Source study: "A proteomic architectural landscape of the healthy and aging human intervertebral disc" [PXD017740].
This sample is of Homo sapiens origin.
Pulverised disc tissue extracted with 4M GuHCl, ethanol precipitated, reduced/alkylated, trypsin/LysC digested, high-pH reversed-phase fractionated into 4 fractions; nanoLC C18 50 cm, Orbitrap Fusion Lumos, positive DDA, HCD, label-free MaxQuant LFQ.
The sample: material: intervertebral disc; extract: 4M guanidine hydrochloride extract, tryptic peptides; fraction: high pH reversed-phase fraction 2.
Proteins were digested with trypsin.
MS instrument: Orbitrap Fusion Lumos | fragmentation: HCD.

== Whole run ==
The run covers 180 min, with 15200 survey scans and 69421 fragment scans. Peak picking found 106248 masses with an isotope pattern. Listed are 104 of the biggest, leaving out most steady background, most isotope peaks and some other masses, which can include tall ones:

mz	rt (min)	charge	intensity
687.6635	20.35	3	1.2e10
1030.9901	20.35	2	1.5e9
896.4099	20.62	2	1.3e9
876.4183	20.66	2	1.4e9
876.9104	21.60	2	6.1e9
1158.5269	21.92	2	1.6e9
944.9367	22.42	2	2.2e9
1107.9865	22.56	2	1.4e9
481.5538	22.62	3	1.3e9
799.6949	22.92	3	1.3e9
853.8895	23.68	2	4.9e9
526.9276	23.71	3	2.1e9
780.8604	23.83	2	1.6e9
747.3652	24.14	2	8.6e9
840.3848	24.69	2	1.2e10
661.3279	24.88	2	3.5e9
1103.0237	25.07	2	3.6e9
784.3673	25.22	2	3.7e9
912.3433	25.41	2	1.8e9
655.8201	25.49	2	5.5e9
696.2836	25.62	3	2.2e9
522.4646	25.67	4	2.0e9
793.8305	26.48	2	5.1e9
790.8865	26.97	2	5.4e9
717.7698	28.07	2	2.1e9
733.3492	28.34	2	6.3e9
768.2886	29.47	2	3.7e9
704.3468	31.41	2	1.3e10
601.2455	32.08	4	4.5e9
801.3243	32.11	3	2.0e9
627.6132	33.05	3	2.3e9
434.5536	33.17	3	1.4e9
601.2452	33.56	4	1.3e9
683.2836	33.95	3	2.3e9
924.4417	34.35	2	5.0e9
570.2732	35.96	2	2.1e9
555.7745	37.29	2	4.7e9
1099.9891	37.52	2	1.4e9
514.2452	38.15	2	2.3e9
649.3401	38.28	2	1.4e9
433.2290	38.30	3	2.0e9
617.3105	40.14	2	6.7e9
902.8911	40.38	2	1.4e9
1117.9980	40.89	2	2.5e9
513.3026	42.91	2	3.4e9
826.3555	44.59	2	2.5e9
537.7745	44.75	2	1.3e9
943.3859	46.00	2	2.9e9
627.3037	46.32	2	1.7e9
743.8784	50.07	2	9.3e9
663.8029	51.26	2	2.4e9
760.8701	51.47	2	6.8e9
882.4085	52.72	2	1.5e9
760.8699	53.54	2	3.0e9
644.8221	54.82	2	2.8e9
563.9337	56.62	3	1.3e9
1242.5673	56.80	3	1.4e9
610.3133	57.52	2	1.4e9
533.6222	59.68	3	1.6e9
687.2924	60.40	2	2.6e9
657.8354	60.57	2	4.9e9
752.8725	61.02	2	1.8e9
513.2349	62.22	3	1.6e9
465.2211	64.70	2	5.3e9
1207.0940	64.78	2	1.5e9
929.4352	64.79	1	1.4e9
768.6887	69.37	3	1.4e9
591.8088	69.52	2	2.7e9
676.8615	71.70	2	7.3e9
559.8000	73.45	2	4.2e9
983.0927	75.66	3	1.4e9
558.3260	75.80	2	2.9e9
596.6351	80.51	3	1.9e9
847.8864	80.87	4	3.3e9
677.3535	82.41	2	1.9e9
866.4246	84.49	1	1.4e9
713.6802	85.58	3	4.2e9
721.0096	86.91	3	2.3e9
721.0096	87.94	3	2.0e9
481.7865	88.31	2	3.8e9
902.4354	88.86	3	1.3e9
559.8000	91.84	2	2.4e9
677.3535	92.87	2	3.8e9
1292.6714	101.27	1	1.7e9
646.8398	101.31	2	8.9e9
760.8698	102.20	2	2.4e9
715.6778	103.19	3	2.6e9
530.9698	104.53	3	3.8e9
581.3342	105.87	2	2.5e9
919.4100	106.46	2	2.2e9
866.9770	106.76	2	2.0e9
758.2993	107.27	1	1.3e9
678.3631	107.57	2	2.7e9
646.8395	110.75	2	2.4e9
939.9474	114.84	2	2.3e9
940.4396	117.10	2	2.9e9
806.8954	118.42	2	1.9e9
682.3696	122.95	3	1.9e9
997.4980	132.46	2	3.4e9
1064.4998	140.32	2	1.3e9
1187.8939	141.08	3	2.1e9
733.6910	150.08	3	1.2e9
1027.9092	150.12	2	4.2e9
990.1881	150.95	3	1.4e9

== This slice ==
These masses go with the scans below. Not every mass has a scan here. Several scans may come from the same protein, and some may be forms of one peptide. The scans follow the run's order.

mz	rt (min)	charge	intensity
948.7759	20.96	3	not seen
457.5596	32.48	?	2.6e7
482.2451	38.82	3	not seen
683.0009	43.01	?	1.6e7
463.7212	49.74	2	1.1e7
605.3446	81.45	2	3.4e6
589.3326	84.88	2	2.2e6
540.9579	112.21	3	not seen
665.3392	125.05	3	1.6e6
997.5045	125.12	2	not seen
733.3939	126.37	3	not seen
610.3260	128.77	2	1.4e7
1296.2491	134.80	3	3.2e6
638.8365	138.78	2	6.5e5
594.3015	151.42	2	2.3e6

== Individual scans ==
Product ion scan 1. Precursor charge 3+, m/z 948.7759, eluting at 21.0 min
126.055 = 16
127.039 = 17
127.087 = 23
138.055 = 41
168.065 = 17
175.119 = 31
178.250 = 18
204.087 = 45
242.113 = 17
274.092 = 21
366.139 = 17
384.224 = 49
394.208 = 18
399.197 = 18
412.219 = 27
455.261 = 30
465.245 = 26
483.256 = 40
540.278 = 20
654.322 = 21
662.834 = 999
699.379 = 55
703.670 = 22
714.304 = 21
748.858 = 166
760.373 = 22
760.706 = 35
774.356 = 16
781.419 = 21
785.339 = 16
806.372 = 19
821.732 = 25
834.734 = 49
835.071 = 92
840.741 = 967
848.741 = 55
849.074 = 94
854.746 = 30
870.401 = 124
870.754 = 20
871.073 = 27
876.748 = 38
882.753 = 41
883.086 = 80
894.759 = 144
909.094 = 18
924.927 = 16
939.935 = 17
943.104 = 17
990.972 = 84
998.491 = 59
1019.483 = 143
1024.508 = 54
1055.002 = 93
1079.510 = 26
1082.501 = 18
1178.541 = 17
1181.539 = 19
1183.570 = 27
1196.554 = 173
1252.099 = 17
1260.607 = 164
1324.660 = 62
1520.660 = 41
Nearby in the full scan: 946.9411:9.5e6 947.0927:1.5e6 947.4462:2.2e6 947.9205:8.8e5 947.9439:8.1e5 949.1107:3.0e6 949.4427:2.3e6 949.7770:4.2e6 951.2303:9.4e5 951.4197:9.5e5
Peak labels: none made
Ranked matches: none found

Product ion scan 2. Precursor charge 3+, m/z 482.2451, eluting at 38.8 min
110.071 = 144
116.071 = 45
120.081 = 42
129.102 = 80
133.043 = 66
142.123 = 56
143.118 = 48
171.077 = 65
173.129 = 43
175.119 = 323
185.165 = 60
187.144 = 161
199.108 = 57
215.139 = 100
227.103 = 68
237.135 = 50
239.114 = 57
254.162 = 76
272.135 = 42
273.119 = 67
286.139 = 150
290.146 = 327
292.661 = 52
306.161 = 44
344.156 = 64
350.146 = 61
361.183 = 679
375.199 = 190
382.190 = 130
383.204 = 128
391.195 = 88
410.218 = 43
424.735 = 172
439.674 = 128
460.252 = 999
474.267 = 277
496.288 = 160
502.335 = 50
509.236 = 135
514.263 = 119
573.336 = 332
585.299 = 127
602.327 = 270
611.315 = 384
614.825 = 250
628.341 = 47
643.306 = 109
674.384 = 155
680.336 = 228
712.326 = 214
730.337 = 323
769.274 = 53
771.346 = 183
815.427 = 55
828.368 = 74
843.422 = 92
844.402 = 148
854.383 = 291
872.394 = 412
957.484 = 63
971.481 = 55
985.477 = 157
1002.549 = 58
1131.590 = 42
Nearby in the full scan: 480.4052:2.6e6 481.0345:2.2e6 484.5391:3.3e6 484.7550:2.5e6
Peak labels: 175.119 y1, 290.146 y2, 361.183 y3, 460.252 y4, 573.336 y5, 674.384 y6, 254.162 b2, 383.204 b3, 496.288 b4, 611.315 b5, 306.161 b5(2+), 771.346 b6, 872.394 b7, 985.477 b8, 272.135 y2-18, 273.119 y2-17, 344.156 y3-17, 237.135 b2-17, 854.383 b7-18, 844.402 a7, 957.484 a8, 187.144 int(TL-28), 199.108 int(PE-28), 215.139 int(TL), 227.103 int(PE), 286.139 int(VAN[+0.9840]), 133.043 imm C(cam)
Ranked matches:
* RPEIDC[+57.0215]TLVAN[+0.9840]R	near certain
Source protein: 2-phosphoxylose phosphatase 1 (PXYLP1, Q8TE99)

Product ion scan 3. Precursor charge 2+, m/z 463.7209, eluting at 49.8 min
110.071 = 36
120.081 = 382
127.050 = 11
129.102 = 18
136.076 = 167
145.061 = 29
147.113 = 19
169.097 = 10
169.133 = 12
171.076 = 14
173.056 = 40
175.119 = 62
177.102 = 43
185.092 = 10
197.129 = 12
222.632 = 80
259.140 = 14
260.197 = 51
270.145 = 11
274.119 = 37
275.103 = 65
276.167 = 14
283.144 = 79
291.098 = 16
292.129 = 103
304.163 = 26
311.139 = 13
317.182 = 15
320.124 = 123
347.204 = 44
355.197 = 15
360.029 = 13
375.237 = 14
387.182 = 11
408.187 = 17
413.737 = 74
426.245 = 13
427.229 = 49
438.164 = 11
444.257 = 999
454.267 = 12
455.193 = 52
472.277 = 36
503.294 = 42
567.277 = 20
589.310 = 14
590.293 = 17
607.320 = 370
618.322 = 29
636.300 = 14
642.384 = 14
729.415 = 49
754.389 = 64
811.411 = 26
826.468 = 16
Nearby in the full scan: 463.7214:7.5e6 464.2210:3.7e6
Peak labels: 175.119 y1, 276.167 y2, 347.204 y3, 444.257 y4, 222.632 y4(2+), 607.320 y5, 304.163 y5(2+), 754.389 y6, 811.411 y7, 173.056 b2, 320.124 b3, 259.140 y2-17, 426.245 y4-18, 427.229 y4-17, 589.310 y5-18, 590.293 y5-17, 145.061 a2, 292.129 a3, 169.097 int(PA), 270.145 int(PAT), 283.144 int(FY-28), 311.139 int(FY), 120.081 imm F, 136.076 imm Y
Ranked matches:
* N[+0.9840]GFYPATR	near certain
Source protein: Complement factor H (CFH, P08603)

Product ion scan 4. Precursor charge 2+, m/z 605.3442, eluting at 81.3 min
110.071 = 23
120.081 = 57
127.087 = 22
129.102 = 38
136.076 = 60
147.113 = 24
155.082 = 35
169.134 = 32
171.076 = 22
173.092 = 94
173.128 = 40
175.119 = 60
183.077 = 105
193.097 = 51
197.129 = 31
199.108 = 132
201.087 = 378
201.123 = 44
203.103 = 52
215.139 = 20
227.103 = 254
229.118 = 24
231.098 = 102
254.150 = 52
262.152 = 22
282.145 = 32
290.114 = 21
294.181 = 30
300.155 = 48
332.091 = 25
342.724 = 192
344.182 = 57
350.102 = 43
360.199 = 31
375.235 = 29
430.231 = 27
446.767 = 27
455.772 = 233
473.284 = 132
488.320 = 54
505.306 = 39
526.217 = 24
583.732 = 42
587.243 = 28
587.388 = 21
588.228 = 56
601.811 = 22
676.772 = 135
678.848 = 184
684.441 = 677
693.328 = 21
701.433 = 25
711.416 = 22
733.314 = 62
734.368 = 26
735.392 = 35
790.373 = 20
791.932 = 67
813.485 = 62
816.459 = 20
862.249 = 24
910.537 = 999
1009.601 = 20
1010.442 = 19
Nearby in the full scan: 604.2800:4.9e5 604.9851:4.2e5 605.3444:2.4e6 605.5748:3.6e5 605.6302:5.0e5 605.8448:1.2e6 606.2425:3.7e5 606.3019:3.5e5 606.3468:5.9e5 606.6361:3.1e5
Peak labels: 175.119 y1, 262.152 y2, 375.235 y3, 488.320 y4, 587.388 y5, 684.441 y6, 342.724 y6(2+), 813.485 y7, 910.537 y8, 455.772 y8(2+), 1009.601 y9, 505.306 y9(2+), 201.087 b2, 300.155 b3, 446.767 y8-18(2+), 183.077 b2-18, 282.145 b3-18, 173.092 a2, 169.134 int(VP-28), 173.128 int(LS-28), 197.129 int(VP), 199.108 int(PE-28), 201.123 int(LS), 227.103 int(PE)
Ranked matches:
* EAVPEPVLLSR	near certain
Source protein: Transforming growth factor beta-1 proprotein (TGFB1, P01137)

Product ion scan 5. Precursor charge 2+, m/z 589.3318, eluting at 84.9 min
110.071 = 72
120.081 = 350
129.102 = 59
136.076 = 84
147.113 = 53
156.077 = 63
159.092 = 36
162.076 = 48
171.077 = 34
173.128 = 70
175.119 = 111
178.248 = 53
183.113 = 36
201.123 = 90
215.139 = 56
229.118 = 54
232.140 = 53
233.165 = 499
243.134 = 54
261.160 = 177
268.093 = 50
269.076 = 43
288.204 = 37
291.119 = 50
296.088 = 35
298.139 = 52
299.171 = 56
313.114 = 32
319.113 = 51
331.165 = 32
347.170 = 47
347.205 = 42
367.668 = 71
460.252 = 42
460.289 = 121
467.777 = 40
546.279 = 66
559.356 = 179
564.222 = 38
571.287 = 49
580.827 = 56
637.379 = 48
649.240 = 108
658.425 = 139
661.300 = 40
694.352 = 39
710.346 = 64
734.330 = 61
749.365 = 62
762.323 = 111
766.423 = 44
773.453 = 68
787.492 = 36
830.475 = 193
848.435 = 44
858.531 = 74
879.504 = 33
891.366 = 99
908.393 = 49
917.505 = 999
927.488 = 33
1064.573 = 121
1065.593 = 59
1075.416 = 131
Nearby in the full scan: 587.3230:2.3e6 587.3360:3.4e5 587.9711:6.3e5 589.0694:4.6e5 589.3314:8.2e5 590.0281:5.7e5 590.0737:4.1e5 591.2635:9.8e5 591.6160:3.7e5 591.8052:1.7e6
Peak labels: 175.119 y1, 347.205 y3, 460.289 y4, 559.356 y5, 658.425 y6, 773.453 y7, 830.475 y8, 917.505 y9, 1064.573 y10, 261.160 b2, 233.165 a2, 215.139 int(LT), 120.081 imm F
Ranked matches:
* LFSGDVVLTAR	near certain
Source protein: Carbonyl reductase [NADPH] 1 (CBR1, P16152)

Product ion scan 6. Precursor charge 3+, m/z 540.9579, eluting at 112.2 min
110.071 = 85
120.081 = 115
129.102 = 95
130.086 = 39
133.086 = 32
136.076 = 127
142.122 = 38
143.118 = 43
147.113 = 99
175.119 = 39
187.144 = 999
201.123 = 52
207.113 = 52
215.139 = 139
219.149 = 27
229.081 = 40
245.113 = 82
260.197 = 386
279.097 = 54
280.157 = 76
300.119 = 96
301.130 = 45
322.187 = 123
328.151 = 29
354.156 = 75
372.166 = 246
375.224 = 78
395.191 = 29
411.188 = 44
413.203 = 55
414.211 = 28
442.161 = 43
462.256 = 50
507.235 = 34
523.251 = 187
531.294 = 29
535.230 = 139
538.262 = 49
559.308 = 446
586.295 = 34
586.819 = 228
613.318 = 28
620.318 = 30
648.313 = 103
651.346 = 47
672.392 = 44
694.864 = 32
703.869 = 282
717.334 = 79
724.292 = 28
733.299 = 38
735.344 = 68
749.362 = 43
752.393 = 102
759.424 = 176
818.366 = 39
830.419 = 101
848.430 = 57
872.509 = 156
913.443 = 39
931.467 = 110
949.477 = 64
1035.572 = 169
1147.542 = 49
Peak labels: 147.113 y1, 260.197 y2, 375.224 y3, 462.256 y4, 559.308 y5, 280.157 y5(2+), 672.392 y6, 759.424 y7, 872.509 y8, 1035.572 y9, 586.819 y10(2+), 703.869 y12(2+), 215.139 b2, 586.295 b5, 749.362 b6, 949.477 b8, 129.102 y1-18, 130.086 y1-17, 651.346 y11-18(2+), 694.864 y12-18(2+), 931.467 b8-18, 187.144 a2, 201.123 int(IS), 300.119 int(PSN[+0.9840]), 301.130 int(HY), 354.156 int(SFH-18), 372.166 int(SFH), 413.203 int(LPSN[+0.9840]), 414.211 int(HYL), 535.230 int(SFHY), 110.071 imm H, 120.081 imm F, 136.076 imm Y
Ranked matches:
* TISFHYLSLPSN[+0.9840]LK	near certain
Source protein: Fibulin-7 (FBLN7, Q53RD9)

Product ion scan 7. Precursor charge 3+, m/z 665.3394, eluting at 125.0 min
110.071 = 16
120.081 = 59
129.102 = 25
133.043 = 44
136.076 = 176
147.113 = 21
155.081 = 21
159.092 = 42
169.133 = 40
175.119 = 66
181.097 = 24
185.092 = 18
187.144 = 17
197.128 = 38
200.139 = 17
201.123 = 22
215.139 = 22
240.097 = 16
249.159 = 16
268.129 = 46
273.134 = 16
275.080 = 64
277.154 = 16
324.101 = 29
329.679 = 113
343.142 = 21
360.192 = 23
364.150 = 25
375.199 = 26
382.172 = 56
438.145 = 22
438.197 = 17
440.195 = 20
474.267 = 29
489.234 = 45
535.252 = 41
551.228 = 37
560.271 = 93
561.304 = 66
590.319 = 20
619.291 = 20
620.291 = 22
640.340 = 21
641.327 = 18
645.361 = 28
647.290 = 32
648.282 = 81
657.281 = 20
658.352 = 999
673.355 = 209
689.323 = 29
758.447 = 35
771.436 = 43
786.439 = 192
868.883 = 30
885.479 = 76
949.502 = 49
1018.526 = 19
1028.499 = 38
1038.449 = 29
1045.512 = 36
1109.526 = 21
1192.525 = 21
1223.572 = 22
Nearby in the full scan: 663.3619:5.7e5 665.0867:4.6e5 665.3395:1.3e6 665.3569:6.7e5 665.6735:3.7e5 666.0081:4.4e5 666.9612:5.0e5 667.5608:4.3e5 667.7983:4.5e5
Peak labels: 175.119 y1, 375.199 y3, 474.267 y4, 561.304 y5, 658.352 y6, 329.679 y6(2+), 771.436 y7, 885.479 y8, 1045.512 y9, 197.128 b2, 360.192 b3, 489.234 b4, 560.271 b5, 673.355 b6, 786.439 b7, 949.502 b8, 1109.526 b9, 1223.572 b10, 640.340 y6-18, 641.327 y6-17, 169.133 a2, 645.361 a6, 758.447 a7, 185.092 int(PS), 249.159 int(LY-28), 275.080 int(C[+57.0215]N), 277.154 int(LY), 324.101 int(YC[+57.0215]), 364.150 int(YEA), 438.145 int(YC[+57.0215]N), 551.228 int(LYC[+57.0215]N), 133.043 imm C(cam), 136.076 imm Y
Ranked matches:
* PVYEALLYC[+57.0215]NIPSVAER	near certain
Source protein: 2-phosphoxylose phosphatase 1 (PXYLP1, Q8TE99)

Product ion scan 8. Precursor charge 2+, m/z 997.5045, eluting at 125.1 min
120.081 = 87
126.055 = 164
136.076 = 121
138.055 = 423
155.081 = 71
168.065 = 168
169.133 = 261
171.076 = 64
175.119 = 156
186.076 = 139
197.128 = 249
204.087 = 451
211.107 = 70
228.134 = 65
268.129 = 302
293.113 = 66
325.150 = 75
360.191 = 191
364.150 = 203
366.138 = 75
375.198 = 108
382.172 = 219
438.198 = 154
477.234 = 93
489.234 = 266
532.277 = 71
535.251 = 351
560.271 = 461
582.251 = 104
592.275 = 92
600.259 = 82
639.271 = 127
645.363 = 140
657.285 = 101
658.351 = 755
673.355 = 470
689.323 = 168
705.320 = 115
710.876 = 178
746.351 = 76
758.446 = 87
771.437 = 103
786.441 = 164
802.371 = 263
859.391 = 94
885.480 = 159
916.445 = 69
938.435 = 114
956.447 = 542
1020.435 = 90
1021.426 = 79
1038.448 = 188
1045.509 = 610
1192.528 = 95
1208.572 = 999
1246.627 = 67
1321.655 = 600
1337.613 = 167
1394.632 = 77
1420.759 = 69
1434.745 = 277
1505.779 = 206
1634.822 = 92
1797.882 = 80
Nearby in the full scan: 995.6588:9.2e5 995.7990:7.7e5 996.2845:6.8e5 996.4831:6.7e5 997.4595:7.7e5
The same neutral mass as scan 7, in a different charge state and at about the same time. The peaks in common include scan 7's b6, b7, y1, y3, y6, y7, y8 and y9.
Peak labels: 175.119 y1, 375.198 y3, 658.351 y6, 771.437 y7, 885.480 y8, 1045.509 y9, 1208.572 y10, 1321.655 y11, 1434.745 y12, 1505.779 y13, 1634.822 y14, 1797.882 y15, 197.128 b2, 360.191 b3, 489.234 b4, 560.271 b5, 673.355 b6, 786.441 b7, 169.133 a2, 532.277 a5, 645.363 a6, 758.446 a7, 228.134 int(NI), 293.113 int(YE), 364.150 int(YEA), 477.234 int(YEAL), 136.076 imm Y
Ranked matches:
* PVYEALLYC[+57.0215]NIPSVAER	near certain
Source protein: 2-phosphoxylose phosphatase 1 (PXYLP1, Q8TE99)

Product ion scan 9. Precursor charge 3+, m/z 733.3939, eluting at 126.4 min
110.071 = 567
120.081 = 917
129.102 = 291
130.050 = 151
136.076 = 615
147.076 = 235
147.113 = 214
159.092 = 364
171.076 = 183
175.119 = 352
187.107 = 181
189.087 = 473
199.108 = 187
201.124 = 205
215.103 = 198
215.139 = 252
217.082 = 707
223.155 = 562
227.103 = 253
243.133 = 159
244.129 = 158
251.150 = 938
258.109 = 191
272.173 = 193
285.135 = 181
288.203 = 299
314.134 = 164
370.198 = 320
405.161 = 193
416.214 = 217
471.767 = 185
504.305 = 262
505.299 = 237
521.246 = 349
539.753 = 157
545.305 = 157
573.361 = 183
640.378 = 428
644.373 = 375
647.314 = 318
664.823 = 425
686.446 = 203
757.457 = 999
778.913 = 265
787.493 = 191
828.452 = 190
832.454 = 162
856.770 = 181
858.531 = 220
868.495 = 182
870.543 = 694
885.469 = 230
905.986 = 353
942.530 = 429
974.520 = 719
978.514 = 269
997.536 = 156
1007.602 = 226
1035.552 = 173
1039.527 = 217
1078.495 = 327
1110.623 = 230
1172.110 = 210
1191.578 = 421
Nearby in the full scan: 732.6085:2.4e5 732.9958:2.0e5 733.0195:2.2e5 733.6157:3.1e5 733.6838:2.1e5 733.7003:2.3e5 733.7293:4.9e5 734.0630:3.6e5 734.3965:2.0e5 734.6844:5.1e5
Peak labels: 175.119 y1, 288.203 y2, 545.305 y4, 644.373 y5, 757.457 y6, 870.543 y7, 1007.602 y8, 504.305 y8(2+), 832.454 y14(2+), 905.986 y15(2+), 974.520 y16(2+), 251.150 b2, 1078.495 b9, 539.753 b9(2+), 1191.578 b10, 664.823 b11(2+), 370.198 b3-18, 223.155 a2, 187.107 int(VD-28), 215.103 int(VD), 215.139 int(EL-28), 243.133 int(EL), 258.109 int(QE), 285.135 int(HF), 110.071 imm H, 120.081 imm F
Ranked matches:
* HLHFVDVDDLHIIVQELR	near certain
Source protein: von Willebrand factor A domain-containing protein 1 (VWA1, Q6PCB0)

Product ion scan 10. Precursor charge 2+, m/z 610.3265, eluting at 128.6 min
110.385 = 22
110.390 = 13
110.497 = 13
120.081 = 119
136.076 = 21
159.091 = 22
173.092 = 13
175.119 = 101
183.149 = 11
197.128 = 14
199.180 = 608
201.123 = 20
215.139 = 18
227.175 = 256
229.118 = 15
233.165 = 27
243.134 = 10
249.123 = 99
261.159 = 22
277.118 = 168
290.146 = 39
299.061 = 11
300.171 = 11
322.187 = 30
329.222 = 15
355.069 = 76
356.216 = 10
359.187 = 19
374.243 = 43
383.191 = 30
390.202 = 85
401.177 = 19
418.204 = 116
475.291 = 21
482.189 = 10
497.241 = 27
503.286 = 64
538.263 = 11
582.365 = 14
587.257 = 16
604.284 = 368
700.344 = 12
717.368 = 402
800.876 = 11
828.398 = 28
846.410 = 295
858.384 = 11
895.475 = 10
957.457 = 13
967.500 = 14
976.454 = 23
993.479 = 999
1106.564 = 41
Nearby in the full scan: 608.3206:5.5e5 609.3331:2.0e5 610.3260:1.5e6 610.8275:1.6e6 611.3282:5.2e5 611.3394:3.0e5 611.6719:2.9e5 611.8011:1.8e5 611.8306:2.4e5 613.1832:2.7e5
Peak labels: 175.119 y1, 290.146 y2, 418.204 y3, 604.284 y4, 717.368 y5, 359.187 y5(2+), 846.410 y6, 993.479 y7, 497.241 y7(2+), 1106.564 y8, 227.175 b2, 374.243 b3, 503.286 b4, 401.177 y3-17, 587.257 y4-17, 700.344 y5-17, 828.398 y6-18, 976.454 y7-17, 199.180 a2, 475.291 a4, 215.139 int(EL-28), 233.165 int(IF-28), 243.134 int(EL), 249.123 int(FE-28), 261.159 int(IF), 277.118 int(FE), 300.171 int(LW), 390.202 int(IFE), 120.081 imm F, 159.091 imm W
Ranked matches:
* LIFELWQDR	near certain
Source protein: 2-phosphoxylose phosphatase 1 (PXYLP1, Q8TE99)

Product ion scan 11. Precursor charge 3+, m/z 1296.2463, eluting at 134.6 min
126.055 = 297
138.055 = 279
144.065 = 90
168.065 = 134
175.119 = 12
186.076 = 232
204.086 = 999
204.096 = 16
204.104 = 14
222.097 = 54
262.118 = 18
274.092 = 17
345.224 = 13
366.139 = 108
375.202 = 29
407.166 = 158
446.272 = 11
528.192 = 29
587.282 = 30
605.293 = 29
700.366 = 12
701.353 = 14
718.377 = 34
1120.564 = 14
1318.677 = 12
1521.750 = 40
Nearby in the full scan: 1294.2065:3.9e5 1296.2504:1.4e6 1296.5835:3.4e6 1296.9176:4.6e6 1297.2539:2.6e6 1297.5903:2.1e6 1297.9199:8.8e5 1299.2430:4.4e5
Peak labels: none made
Ranked matches: unassigned

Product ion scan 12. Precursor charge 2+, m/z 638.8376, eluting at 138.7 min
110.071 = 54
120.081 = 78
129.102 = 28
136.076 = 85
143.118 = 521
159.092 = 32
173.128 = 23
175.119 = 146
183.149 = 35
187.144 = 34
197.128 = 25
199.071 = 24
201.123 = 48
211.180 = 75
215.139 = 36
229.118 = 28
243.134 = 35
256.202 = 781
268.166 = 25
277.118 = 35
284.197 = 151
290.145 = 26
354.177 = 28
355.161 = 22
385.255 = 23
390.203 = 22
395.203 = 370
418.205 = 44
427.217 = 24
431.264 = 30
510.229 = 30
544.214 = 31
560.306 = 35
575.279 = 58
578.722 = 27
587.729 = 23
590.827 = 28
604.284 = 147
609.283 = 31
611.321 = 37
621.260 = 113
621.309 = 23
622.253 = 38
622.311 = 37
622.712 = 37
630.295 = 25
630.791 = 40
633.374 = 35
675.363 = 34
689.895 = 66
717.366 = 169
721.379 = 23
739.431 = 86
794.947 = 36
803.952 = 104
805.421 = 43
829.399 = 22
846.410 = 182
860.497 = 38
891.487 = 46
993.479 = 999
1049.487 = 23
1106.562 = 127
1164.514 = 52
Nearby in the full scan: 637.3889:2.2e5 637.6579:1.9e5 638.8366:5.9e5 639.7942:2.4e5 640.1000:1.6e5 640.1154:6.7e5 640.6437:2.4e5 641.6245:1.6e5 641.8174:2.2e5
Compared with scan 10, the neutral mass is about 57.02 Da heavier. Shared peaks include scan 10's y1, y2, y3, y4, y5, y6, y7 and y8. Shifted by that mass: that scan's b2 to 284.197, b3 to 431.264, b4 to 560.306.
Peak labels: 175.119 y1, 290.145 y2, 418.205 y3, 604.284 y4, 717.366 y5, 846.410 y6, 993.479 y7, 1106.562 y8, 284.197 b2, 431.264 b3, 560.306 b4, 143.118 a1, 256.202 a2, 215.139 int(EL-28), 243.134 int(EL), 277.118 int(FE), 390.203 int(IFE), 120.081 imm F, 159.092 imm W
Ranked matches:
* [+57.0215]-LIFELWQDR	very likely
Source protein: 2-phosphoxylose phosphatase 1 (PXYLP1, Q8TE99)

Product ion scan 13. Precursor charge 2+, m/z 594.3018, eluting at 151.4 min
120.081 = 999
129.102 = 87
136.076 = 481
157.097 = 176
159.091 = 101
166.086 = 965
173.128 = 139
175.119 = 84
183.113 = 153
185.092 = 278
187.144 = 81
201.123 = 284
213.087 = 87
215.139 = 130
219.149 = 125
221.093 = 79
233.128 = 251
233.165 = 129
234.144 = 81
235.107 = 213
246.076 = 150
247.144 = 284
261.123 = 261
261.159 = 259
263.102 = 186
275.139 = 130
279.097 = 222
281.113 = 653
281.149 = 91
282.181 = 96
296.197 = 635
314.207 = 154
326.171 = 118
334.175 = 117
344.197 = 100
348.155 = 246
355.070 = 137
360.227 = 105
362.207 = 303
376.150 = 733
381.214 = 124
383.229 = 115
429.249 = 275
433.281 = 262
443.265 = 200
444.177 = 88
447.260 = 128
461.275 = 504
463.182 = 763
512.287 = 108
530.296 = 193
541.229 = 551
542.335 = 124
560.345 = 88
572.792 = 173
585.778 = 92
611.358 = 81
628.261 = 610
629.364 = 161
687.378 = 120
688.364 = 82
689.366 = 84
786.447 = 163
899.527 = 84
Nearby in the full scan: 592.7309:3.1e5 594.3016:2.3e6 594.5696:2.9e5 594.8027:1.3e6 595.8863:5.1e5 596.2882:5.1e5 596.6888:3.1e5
Peak labels: 166.086 y1, 281.113 y2, 444.177 y3, 541.229 y4, 628.261 y5, 201.123 b2, 314.207 b3, 461.275 b4, 560.345 b5, 263.102 y2-18, 183.113 b2-18, 296.197 b3-18, 443.265 b4-18, 542.335 b5-18, 629.364 b6-18, 173.128 a2, 433.281 a4, 157.097 int(SP-28), 185.092 int(SP), 187.144 int(TI-28), 215.139 int(TI), 219.149 int(FV-28), 233.128 int(PY-28), 233.165 int(IF-28), 247.144 int(FV), 261.123 int(PY), 261.159 int(IF), 279.097 int(YD), 334.175 int(FVS), 344.197 int(TIF-18), 348.155 int(SPY), 360.227 int(IFV), 362.207 int(TIF), 376.150 int(PYD), 447.260 int(IFVS), 463.182 int(SPYD), 120.081 imm F, 136.076 imm Y
Ranked matches:
* VTIFVSPYDF	near certain
Source protein: Fibulin-7 (FBLN7, Q53RD9)

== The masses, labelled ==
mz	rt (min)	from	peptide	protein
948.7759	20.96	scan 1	unassigned	-
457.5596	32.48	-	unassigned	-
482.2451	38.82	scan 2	RPEIDC[+57.0215]TLVAN[+0.9840]R	PXYLP1
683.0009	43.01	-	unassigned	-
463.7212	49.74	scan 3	N[+0.9840]GFYPATR	CFH
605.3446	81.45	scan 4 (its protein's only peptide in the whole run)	EAVPEPVLLSR	TGFB1 (rests on one peptide)
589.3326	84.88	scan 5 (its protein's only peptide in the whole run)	LFSGDVVLTAR	CBR1 (rests on one peptide)
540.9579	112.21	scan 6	TISFHYLSLPSN[+0.9840]LK	FBLN7
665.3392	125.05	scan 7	PVYEALLYC[+57.0215]NIPSVAER	PXYLP1
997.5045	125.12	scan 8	PVYEALLYC[+57.0215]NIPSVAER	PXYLP1
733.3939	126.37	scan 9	HLHFVDVDDLHIIVQELR	VWA1
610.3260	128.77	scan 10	LIFELWQDR	PXYLP1
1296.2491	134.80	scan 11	unassigned	-
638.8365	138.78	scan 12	[+57.0215]-LIFELWQDR	PXYLP1
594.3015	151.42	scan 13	VTIFVSPYDF	FBLN7

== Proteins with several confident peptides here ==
- Scans 2, 7, 8, 10 and 12: 3 peptides of 2-phosphoxylose phosphatase 1 (PXYLP1, Q8TE99). These scans cover residues 60-76, 111-122 and 403-411 of its 480 residues.
- Scans 6 and 13: 2 peptides of Fibulin-7 (FBLN7, Q53RD9). These scans cover residues 336-349 and 430-439 of its 439 residues.